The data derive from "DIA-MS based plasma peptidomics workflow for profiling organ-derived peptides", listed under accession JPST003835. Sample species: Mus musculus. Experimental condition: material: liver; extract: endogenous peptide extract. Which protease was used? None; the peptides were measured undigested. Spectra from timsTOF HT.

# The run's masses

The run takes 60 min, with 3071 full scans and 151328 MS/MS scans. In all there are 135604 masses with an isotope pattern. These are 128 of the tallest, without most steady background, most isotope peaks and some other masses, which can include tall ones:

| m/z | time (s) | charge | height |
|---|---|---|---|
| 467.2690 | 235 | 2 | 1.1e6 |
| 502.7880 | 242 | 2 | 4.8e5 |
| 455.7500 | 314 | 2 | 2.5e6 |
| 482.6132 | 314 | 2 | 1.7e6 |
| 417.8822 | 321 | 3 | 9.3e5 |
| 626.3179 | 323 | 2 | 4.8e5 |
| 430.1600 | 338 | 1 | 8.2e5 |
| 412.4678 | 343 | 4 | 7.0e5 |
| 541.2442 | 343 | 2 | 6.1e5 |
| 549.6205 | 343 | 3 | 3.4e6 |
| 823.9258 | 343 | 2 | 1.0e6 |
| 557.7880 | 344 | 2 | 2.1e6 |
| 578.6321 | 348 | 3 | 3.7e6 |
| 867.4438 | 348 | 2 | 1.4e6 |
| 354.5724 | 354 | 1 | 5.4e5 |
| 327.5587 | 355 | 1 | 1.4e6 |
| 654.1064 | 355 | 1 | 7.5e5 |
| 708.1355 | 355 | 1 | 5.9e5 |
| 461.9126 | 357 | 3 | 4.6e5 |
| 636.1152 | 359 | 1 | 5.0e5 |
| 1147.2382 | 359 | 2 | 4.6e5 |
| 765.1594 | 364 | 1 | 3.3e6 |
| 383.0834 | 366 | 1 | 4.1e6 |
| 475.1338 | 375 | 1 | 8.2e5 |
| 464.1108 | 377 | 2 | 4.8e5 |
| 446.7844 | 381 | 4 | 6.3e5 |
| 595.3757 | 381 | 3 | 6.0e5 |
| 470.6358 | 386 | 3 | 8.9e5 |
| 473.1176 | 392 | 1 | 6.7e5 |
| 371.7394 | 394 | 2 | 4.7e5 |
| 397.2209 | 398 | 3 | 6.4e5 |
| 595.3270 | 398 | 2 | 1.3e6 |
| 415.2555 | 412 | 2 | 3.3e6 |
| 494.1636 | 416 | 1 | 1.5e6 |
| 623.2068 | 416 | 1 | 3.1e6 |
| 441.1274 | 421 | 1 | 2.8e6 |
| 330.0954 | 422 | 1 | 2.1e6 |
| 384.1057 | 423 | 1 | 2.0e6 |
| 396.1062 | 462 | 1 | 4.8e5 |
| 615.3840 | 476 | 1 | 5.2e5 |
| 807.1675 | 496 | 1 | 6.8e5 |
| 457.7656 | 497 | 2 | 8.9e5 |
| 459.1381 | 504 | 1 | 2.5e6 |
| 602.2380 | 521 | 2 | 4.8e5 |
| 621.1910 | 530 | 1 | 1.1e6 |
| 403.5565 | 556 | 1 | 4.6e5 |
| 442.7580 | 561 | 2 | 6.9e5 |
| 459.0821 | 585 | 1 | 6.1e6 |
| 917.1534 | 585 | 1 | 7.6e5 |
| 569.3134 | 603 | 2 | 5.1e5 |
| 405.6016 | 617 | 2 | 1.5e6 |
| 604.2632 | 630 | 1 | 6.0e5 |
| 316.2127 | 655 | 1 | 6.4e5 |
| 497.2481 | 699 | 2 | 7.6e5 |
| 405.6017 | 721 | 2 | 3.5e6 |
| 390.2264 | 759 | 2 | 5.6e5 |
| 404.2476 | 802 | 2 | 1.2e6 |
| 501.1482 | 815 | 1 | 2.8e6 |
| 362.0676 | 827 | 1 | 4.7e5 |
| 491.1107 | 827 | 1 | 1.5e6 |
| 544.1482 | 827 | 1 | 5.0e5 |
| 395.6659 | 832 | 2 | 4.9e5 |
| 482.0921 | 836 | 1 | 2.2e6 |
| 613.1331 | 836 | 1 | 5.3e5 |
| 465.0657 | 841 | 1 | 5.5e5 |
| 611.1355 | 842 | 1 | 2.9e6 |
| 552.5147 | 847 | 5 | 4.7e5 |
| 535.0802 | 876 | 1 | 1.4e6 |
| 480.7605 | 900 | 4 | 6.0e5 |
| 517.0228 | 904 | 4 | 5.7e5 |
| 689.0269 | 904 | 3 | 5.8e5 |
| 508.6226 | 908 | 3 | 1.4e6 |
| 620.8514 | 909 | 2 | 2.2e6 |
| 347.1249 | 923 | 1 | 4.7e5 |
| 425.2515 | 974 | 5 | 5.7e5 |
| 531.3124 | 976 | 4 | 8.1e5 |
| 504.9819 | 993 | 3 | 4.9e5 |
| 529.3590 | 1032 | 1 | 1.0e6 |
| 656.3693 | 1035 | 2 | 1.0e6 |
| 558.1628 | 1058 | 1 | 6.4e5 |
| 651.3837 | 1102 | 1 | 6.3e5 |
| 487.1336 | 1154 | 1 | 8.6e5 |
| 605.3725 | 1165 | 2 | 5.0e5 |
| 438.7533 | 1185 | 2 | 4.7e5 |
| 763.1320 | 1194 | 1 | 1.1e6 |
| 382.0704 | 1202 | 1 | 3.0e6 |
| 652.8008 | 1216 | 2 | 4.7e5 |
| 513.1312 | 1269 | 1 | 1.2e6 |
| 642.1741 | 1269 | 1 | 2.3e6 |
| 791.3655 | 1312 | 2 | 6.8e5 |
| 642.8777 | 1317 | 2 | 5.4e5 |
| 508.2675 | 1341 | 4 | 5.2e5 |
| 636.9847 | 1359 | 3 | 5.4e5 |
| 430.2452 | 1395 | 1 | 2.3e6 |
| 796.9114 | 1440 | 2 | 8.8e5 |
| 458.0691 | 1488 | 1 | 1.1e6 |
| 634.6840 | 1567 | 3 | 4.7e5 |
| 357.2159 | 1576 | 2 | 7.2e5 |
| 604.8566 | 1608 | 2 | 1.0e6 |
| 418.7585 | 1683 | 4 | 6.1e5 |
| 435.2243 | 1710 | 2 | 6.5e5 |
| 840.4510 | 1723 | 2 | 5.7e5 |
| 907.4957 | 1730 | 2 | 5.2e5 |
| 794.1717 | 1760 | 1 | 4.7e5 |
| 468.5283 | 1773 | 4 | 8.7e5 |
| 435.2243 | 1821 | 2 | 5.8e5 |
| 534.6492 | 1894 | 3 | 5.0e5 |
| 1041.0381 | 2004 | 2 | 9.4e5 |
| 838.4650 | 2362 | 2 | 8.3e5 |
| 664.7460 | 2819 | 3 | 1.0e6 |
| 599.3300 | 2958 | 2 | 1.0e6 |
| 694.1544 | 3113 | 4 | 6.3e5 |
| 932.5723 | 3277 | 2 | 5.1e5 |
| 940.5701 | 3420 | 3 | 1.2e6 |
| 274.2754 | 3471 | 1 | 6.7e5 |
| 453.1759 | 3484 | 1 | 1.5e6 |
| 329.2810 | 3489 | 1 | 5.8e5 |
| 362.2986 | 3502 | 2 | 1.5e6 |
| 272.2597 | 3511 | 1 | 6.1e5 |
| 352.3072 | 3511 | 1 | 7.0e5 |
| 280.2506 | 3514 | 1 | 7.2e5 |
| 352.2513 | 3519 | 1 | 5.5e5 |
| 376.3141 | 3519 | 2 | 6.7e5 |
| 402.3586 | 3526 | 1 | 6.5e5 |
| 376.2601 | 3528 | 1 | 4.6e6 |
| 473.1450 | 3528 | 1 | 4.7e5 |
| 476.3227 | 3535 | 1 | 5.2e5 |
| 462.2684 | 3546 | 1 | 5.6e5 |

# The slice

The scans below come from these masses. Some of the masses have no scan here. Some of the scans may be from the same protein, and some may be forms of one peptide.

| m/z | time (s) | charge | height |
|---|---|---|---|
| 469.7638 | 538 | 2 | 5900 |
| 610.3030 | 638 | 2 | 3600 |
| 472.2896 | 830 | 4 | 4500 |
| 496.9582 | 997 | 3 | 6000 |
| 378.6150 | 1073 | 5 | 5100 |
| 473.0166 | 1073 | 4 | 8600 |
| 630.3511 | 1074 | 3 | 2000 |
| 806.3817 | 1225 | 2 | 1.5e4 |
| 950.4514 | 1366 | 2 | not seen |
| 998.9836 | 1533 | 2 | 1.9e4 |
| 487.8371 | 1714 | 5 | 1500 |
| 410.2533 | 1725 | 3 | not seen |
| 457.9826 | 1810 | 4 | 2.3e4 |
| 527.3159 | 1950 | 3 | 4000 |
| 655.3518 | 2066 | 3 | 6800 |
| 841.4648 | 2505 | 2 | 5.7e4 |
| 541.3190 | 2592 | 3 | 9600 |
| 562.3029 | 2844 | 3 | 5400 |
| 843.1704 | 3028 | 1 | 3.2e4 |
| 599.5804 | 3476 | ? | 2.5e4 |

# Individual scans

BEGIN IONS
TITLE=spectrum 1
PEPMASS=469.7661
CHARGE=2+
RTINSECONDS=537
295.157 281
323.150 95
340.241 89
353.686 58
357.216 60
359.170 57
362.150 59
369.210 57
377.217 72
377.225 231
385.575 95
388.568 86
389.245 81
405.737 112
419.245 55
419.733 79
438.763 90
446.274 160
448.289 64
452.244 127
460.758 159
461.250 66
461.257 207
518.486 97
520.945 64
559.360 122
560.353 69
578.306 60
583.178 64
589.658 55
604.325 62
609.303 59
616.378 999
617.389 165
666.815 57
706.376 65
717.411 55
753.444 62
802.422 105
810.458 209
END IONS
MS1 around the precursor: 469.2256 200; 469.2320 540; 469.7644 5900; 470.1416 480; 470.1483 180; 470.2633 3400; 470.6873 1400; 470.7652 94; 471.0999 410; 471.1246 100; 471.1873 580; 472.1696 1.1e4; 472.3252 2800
Likeliest peptide: GAGHGIGRLT 0.99
Marked peaks: 323.150 b4, 353.686 b8++, 362.150 b5-H2O, 377.225 y7++, 389.245 y3, 405.737 y8++, 446.274 y4, 460.758 precursor-H2O++, 461.250 precursor-NH3++, 559.360 y5, 616.378 y6, 706.376 b8, 753.444 y7, 802.422 b9-NH3, 810.458 y8

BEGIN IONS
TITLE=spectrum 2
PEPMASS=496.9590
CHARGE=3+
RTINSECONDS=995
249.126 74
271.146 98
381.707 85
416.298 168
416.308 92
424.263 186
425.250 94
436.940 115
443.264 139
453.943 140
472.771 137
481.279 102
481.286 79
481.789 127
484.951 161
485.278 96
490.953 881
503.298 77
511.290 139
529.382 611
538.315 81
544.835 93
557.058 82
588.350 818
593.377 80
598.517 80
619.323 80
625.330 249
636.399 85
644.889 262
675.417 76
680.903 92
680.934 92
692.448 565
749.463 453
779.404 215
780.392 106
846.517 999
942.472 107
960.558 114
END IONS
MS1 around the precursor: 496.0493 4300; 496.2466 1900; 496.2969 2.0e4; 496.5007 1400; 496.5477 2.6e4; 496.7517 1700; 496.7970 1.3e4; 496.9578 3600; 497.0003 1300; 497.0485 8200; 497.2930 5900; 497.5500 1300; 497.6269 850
Likeliest peptide: EALSKNPGYIKLR 0.99
Marked peaks: 416.298 y3, 443.264 int LSKN, 453.943 y12+++, 490.953 precursor-H2O+++, 511.290 b5-H2O, 529.382 y4, 544.835 y9++, 588.350 y10++, 625.330 b6-H2O, 644.889 y11++, 675.417 y5-NH3, 692.448 y5, 749.463 y6, 779.404 b8-H2O, 780.392 b8-NH3, 846.517 y7, 942.472 b9-H2O, 960.558 y8

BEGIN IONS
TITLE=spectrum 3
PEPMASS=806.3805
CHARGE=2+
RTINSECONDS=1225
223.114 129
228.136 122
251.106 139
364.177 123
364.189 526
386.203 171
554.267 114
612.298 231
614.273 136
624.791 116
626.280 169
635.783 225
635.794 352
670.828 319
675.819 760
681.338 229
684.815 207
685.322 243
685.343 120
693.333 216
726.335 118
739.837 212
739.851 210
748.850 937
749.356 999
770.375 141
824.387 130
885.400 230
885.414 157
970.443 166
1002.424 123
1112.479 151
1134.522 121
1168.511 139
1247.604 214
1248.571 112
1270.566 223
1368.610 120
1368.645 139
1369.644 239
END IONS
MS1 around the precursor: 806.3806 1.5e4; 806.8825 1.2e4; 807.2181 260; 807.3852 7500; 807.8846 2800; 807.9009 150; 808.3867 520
Likeliest peptide: SYIYDKDPEGTVQP 0.99
Marked peaks: 228.136 int VQ, 251.106 b2, 364.189 b3, 386.203 int GTVQ, 612.298 y6-H2O, 624.791 y11++, 626.280 b11-H2O++, 675.819 b12-H2O++, 681.338 y12++, 684.815 b12++, 685.322 b12++ isotope, 739.837 b13-H2O++, 748.850 b13++, 749.356 b13++ isotope, 770.375 b6, 824.387 y8-H2O, 885.400 b7, 1168.511 b10, 1248.571 y11, 1368.645 b12

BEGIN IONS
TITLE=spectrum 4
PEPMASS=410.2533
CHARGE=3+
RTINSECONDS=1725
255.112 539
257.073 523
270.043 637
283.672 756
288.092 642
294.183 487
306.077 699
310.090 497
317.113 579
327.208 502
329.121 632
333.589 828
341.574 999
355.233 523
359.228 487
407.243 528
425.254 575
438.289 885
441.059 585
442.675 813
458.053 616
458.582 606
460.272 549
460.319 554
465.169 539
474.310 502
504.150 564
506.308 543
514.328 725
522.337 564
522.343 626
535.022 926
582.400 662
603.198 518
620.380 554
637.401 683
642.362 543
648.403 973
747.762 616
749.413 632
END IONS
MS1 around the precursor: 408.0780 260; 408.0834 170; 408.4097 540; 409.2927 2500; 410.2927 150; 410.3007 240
Likeliest peptide: GQPAKVLQLFK 0.90
Marked peaks: 294.183 y2, 438.289 y7++, 522.337 y9++, 648.403 y5

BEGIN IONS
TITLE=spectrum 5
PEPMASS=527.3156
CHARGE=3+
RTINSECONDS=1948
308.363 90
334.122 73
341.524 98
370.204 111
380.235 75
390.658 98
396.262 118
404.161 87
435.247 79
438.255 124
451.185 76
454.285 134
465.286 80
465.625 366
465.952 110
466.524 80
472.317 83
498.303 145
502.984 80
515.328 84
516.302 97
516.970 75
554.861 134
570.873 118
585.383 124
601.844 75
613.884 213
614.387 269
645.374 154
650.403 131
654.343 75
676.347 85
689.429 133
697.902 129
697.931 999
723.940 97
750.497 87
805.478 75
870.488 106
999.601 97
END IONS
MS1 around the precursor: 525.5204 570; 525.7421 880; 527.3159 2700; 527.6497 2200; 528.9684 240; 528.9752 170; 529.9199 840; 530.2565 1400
Relative to scan 4, the neutral mass is about 351.19 Da heavier. Moved by the same mass, divided by the ion's charge: that scan's y2 to 645.374 (y5 here), y5 to 999.601 (y8 here), y7++ to 613.884 (y10++ here), y9++ to 697.931 (y12++ here).
Likeliest peptide: GQPAKVLQLFKTLH 0.90
Marked peaks: 370.204 y3, 396.262 int PAKV, 435.247 y7-NH3++, 465.625 y12+++, 498.303 y4, 613.884 y10++, 614.387 y10++ isotope, 645.374 y5, 697.931 y12++, 999.601 y8

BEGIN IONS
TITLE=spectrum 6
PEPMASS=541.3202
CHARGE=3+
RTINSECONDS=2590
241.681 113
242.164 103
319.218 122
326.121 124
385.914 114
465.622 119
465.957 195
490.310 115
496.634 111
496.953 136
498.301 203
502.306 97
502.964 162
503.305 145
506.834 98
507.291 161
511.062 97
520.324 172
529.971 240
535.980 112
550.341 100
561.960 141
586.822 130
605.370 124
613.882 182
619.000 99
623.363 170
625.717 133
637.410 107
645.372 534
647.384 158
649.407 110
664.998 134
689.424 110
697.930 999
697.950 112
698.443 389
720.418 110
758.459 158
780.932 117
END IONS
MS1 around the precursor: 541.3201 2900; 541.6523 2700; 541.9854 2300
Against scan 5, this peptide measures about 42.01 Da heavier. Shared peaks include that scan's y4, y5, y10++, y12++ and y12+++.
Likeliest peptide: [Acetyl]-GQPAKVLQLFKTLH 0.99
Marked peaks: 465.622 y12+++, 465.957 y12+++ isotope, 498.301 y4, 502.306 int LQLF, 605.370 y10-NH3++, 613.882 y10++, 623.363 b6, 645.372 y5, 649.407 y11++, 689.424 y12-NH3++, 697.930 y12++, 758.459 y6

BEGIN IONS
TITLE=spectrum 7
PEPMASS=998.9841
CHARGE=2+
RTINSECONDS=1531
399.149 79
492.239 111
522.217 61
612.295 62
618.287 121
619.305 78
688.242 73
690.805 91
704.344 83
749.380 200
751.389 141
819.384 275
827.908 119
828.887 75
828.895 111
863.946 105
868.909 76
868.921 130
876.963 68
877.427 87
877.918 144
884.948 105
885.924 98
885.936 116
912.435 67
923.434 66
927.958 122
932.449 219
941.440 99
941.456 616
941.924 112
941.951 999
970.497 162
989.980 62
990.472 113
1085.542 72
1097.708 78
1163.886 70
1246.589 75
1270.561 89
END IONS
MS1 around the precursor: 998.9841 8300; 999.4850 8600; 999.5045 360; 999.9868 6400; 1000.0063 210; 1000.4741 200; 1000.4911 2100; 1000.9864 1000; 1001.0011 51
Compared with scan 3, the neutral mass is about 385.21 Da heavier. Moved by the same mass, divided by the ion's charge: scan 3's b3 to 749.380 (b8 here), b12++ to 877.427 (b17++ here), b13++ to 941.440 (b18++ here).
Likeliest peptide: TGAVGSYIYDKDPEGTVQP 0.90
Marked peaks: 399.149 int DPEG, 522.217 int YDKD, 612.295 y6-H2O, 618.287 b7-H2O, 749.380 b8, 819.384 b16-NH3++, 868.909 b17-NH3++, 877.427 b17++, 912.435 b9, 932.449 b18-H2O++, 941.440 b18++, 970.497 y9, 989.980 precursor-H2O++, 990.472 precursor-NH3++

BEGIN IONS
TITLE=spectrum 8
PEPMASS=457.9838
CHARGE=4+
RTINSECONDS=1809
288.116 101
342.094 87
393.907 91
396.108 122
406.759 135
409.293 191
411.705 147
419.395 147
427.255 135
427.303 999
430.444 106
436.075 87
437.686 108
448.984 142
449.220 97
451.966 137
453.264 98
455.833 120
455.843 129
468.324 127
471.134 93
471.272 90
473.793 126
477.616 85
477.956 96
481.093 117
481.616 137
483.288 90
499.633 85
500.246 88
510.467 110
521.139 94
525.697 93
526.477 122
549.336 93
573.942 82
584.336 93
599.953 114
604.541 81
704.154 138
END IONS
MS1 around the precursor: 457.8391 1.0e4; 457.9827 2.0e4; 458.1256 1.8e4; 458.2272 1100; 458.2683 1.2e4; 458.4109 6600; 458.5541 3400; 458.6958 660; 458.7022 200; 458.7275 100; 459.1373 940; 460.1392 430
Likeliest peptide: SWLAKLLEPICDADPSA 0.45 / IVSGTRYKGNGGVYGWD 0.10 / anything else 0.45
The fragments do not clearly separate these candidates.
Marked peaks (best match): 406.759 b7++, 471.272 b8++

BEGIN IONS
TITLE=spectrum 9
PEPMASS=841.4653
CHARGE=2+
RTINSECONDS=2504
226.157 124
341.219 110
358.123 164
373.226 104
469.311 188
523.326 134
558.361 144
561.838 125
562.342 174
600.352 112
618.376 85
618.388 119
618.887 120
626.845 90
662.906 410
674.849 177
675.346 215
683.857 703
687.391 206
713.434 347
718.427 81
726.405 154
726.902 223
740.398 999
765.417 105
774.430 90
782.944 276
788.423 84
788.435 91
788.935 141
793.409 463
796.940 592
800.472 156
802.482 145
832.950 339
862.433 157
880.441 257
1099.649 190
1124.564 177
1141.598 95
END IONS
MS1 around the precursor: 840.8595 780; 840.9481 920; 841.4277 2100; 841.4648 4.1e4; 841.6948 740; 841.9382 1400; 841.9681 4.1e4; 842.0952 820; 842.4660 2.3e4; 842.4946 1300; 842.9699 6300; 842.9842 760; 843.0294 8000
Likeliest peptide: [Acetyl]-ADEPKPISPFKNLLA 0.99
Marked peaks: 226.157 int PK, 341.219 int NLL, 358.123 b3, 373.226 int PFK, 469.311 int KNLL, 523.326 int PKPIS, 558.361 y5, 600.352 int PFKNL, 662.906 y12++, 674.849 b12-H2O++, 675.346 b12-NH3++, 683.857 b12++, 713.434 int PFKNLL, 718.427 y13-H2O++, 740.398 b13++, 765.417 a7, 788.423 b14-NH3++, 793.409 b7, 796.940 b14++, 802.482 y7, 832.950 precursor-NH3++, 862.433 b8-H2O, 880.441 b8, 1099.649 y10, 1124.564 b10

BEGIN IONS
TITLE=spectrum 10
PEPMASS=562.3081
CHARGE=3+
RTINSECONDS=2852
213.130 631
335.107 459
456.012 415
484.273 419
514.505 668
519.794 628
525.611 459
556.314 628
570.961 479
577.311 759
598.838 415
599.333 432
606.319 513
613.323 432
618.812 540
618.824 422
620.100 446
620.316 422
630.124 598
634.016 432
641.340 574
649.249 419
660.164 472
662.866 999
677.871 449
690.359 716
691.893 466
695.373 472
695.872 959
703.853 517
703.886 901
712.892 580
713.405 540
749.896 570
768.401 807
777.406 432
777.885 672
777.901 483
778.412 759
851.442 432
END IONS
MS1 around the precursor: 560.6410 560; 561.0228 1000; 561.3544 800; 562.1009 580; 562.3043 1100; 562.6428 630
Likeliest peptide: AVGGDHKLLFWVTEI 0.90
Marked peaks: 519.794 b10++, 556.314 precursor-H2O+++, 703.886 b13-H2O++, 712.892 b13++, 768.401 b14-H2O++, 777.406 b14++, 777.901 b14++ isotope, 778.412 b8

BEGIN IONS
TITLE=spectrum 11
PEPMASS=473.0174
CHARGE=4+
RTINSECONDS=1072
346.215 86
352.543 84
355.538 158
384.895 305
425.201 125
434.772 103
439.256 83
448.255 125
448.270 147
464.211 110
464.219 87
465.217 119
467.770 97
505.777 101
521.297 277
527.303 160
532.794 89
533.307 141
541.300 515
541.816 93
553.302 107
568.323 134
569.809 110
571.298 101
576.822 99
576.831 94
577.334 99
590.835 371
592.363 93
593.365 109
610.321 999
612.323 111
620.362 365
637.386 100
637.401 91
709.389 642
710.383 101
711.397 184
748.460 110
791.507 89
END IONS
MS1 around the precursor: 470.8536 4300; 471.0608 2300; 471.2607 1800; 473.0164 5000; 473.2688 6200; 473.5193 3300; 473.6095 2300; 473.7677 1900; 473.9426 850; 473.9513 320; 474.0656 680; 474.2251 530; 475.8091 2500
Likeliest peptide: HRINVKFDAVVGYKDK 0.99
Marked peaks: 439.256 b7-H2O++, 448.255 int VGYK, 448.270 b7++, 505.777 b8++, 521.297 b4, 532.794 b9-NH3++, 541.300 b9++, 553.302 y4, 571.298 y10++, 590.835 b10++, 610.321 y5, 620.362 b5, 709.389 y6, 748.460 b6

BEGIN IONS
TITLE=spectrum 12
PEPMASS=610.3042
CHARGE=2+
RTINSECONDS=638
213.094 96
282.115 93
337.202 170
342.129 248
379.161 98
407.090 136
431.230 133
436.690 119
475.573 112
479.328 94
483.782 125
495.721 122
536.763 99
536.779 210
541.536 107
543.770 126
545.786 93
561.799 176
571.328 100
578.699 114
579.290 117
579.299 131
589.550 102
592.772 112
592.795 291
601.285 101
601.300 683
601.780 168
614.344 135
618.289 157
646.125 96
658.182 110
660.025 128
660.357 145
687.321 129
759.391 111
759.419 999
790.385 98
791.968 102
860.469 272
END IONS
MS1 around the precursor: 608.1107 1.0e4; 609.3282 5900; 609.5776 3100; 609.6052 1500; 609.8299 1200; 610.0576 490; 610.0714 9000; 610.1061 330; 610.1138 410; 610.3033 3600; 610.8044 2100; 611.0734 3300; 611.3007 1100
Likeliest peptide: ETETPRPKDF 0.90
Marked peaks: 342.129 b3-H2O, 536.779 y9-H2O++, 545.786 y9++, 601.300 precursor-H2O++, 601.780 precursor-NH3++, 759.419 y6, 860.469 y7

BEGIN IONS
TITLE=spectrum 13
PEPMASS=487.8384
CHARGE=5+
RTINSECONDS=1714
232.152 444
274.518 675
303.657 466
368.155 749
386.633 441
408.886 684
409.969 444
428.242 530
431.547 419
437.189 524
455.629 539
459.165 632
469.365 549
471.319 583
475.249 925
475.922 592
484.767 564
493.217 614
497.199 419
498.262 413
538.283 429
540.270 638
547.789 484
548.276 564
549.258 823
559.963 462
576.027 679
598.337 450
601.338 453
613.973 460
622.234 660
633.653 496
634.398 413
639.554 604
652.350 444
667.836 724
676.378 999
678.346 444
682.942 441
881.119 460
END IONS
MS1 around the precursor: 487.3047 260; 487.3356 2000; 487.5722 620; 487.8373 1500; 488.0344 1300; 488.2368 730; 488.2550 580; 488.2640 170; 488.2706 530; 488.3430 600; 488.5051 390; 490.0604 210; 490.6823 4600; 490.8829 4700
Likeliest peptide: HETETPRPKDFLSKFYMGHD 0.90
Marked peaks: 368.155 b3, 459.165 y4, 497.199 b4, 549.258 y9++, 622.234 y5

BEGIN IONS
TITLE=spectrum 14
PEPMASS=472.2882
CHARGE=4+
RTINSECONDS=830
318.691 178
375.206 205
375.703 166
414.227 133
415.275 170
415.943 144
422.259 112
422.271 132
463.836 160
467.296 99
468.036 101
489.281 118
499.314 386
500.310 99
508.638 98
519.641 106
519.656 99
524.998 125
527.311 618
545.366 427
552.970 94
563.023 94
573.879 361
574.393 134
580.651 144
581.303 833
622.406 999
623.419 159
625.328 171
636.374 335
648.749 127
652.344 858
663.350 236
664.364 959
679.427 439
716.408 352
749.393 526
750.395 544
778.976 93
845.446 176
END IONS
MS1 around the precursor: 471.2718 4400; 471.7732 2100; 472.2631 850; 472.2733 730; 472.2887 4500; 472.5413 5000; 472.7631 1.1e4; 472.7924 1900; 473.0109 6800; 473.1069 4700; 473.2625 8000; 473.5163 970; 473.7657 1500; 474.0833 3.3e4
Likeliest peptide: EALSKNPGYIKLRKIR 0.90
Marked peaks: 415.275 y10+++, 422.271 y14++++, 463.836 y7++, 468.036 precursor-NH3++++, 524.998 y13+++, 545.366 y8++, 573.879 y9++, 622.406 y10++, 625.328 b6-H2O, 679.427 y11++

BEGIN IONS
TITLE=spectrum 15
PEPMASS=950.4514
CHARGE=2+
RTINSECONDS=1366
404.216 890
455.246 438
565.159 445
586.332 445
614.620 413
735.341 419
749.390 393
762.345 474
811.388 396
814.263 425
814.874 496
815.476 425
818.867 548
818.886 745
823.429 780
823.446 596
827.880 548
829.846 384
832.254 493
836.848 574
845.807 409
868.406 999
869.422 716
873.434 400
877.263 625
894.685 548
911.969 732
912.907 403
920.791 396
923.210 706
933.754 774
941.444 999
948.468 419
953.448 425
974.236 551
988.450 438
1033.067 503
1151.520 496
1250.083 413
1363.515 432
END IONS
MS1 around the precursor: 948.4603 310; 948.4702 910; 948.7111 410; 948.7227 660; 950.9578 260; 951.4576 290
Likeliest peptide: TGAVGSYIYDKDPEGTVQ 0.90
Marked peaks: 404.216 y4, 749.390 b8, 818.886 b16-H2O++, 827.880 b16++, 868.406 b17-H2O++, 873.434 y8, 941.444 precursor-H2O++, 988.450 y9, 1151.520 y10

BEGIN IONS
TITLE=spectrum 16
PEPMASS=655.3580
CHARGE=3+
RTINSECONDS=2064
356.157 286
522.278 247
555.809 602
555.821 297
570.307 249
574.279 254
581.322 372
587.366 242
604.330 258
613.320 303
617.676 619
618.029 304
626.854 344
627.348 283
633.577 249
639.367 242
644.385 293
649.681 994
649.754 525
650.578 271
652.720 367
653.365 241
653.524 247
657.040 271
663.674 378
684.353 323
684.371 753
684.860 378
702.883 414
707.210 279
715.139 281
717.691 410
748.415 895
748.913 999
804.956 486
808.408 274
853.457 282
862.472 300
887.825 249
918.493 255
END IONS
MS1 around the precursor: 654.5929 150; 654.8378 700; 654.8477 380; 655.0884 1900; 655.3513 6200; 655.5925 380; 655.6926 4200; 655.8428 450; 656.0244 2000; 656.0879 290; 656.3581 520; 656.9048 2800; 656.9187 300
Likeliest peptide: [Acetyl]-AQNLKDLAGRLPAGPRGMG 0.90
Marked peaks: 356.157 b3, 570.307 y12++, 574.279 y6, 617.676 y18+++, 626.854 y13++, 649.681 precursor-NH3+++, 684.371 y14++, 748.415 y15++, 748.913 y15++ isotope, 804.956 y16++, 853.457 y17-NH3++

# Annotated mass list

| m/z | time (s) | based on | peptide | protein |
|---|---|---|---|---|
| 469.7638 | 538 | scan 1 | GAGHGIGRLT | Hsd17b11 (or a close relative) |
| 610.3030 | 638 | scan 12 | ETETPRPKDF | Ndufa6 |
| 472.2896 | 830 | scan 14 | EALSKNPGYIKLRKIR | Phb2 |
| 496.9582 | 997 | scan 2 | EALSKNPGYIKLR | Phb2 |
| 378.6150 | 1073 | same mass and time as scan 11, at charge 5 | HRINVKFDAVVGYKDK | Hsd17b11 |
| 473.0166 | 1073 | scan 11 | HRINVKFDAVVGYKDK | Hsd17b11 |
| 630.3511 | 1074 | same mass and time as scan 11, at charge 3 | HRINVKFDAVVGYKDK | Hsd17b11 |
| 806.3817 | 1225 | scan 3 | SYIYDKDPEGTVQP | Crip2 |
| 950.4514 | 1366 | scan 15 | TGAVGSYIYDKDPEGTVQ | Crip2 |
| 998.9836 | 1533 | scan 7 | TGAVGSYIYDKDPEGTVQP | Crip2 |
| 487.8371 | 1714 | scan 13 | HETETPRPKDFLSKFYMGHD | Ndufa6 |
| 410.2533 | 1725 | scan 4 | GQPAKVLQLFK | Lyrm7 |
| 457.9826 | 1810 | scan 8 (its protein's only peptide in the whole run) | SWLAKLLEPICDADPSA (only a guess) | Rbm27, if the peptide is right (rests on one peptide) |
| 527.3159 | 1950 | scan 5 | GQPAKVLQLFKTLH | Lyrm7 |
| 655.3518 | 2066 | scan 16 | [Acetyl]-AQNLKDLAGRLPAGPRGMG | Phb2 |
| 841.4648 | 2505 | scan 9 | [Acetyl]-ADEPKPISPFKNLLA | Slc25a20 |
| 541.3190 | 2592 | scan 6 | [Acetyl]-GQPAKVLQLFKTLH | Lyrm7 |
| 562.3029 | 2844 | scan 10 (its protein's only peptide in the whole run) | AVGGDHKLLFWVTEI | Nup37 (rests on one peptide) |
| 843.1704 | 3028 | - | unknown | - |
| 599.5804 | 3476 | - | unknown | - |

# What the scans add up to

- Scans 1 and 11: 2 peptides of Estradiol 17-beta-dehydrogenase 11 (Hsd17b11, Q9EQ06). These scans cover residues 43-52 and 283-298 of its 298 residues. 1 of the peptides could also come from a close relative.
- Scans 2, 14 and 16: 3 peptides of Prohibitin-2 (Phb2, O35129). These scans cover residues 2-20 and 240-255 of its 299 residues.
- Scans 3, 7 and 15: 3 peptides of Cysteine-rich protein 2 (Crip2, Q9DCT8). These scans cover residues 190-208 of its 208 residues.
- Scans 4, 5 and 6: 2 peptides of Complex III assembly factor LYRM7 (Lyrm7, Q9DA03). These scans cover residues 2-15 of its 104 residues.
- Scans 12 and 13: 2 peptides of NADH dehydrogenase [ubiquinone] 1 alpha subcomplex subunit 6 (Ndufa6, Q9CQZ5). These scans cover residues 111-130 of its 131 residues.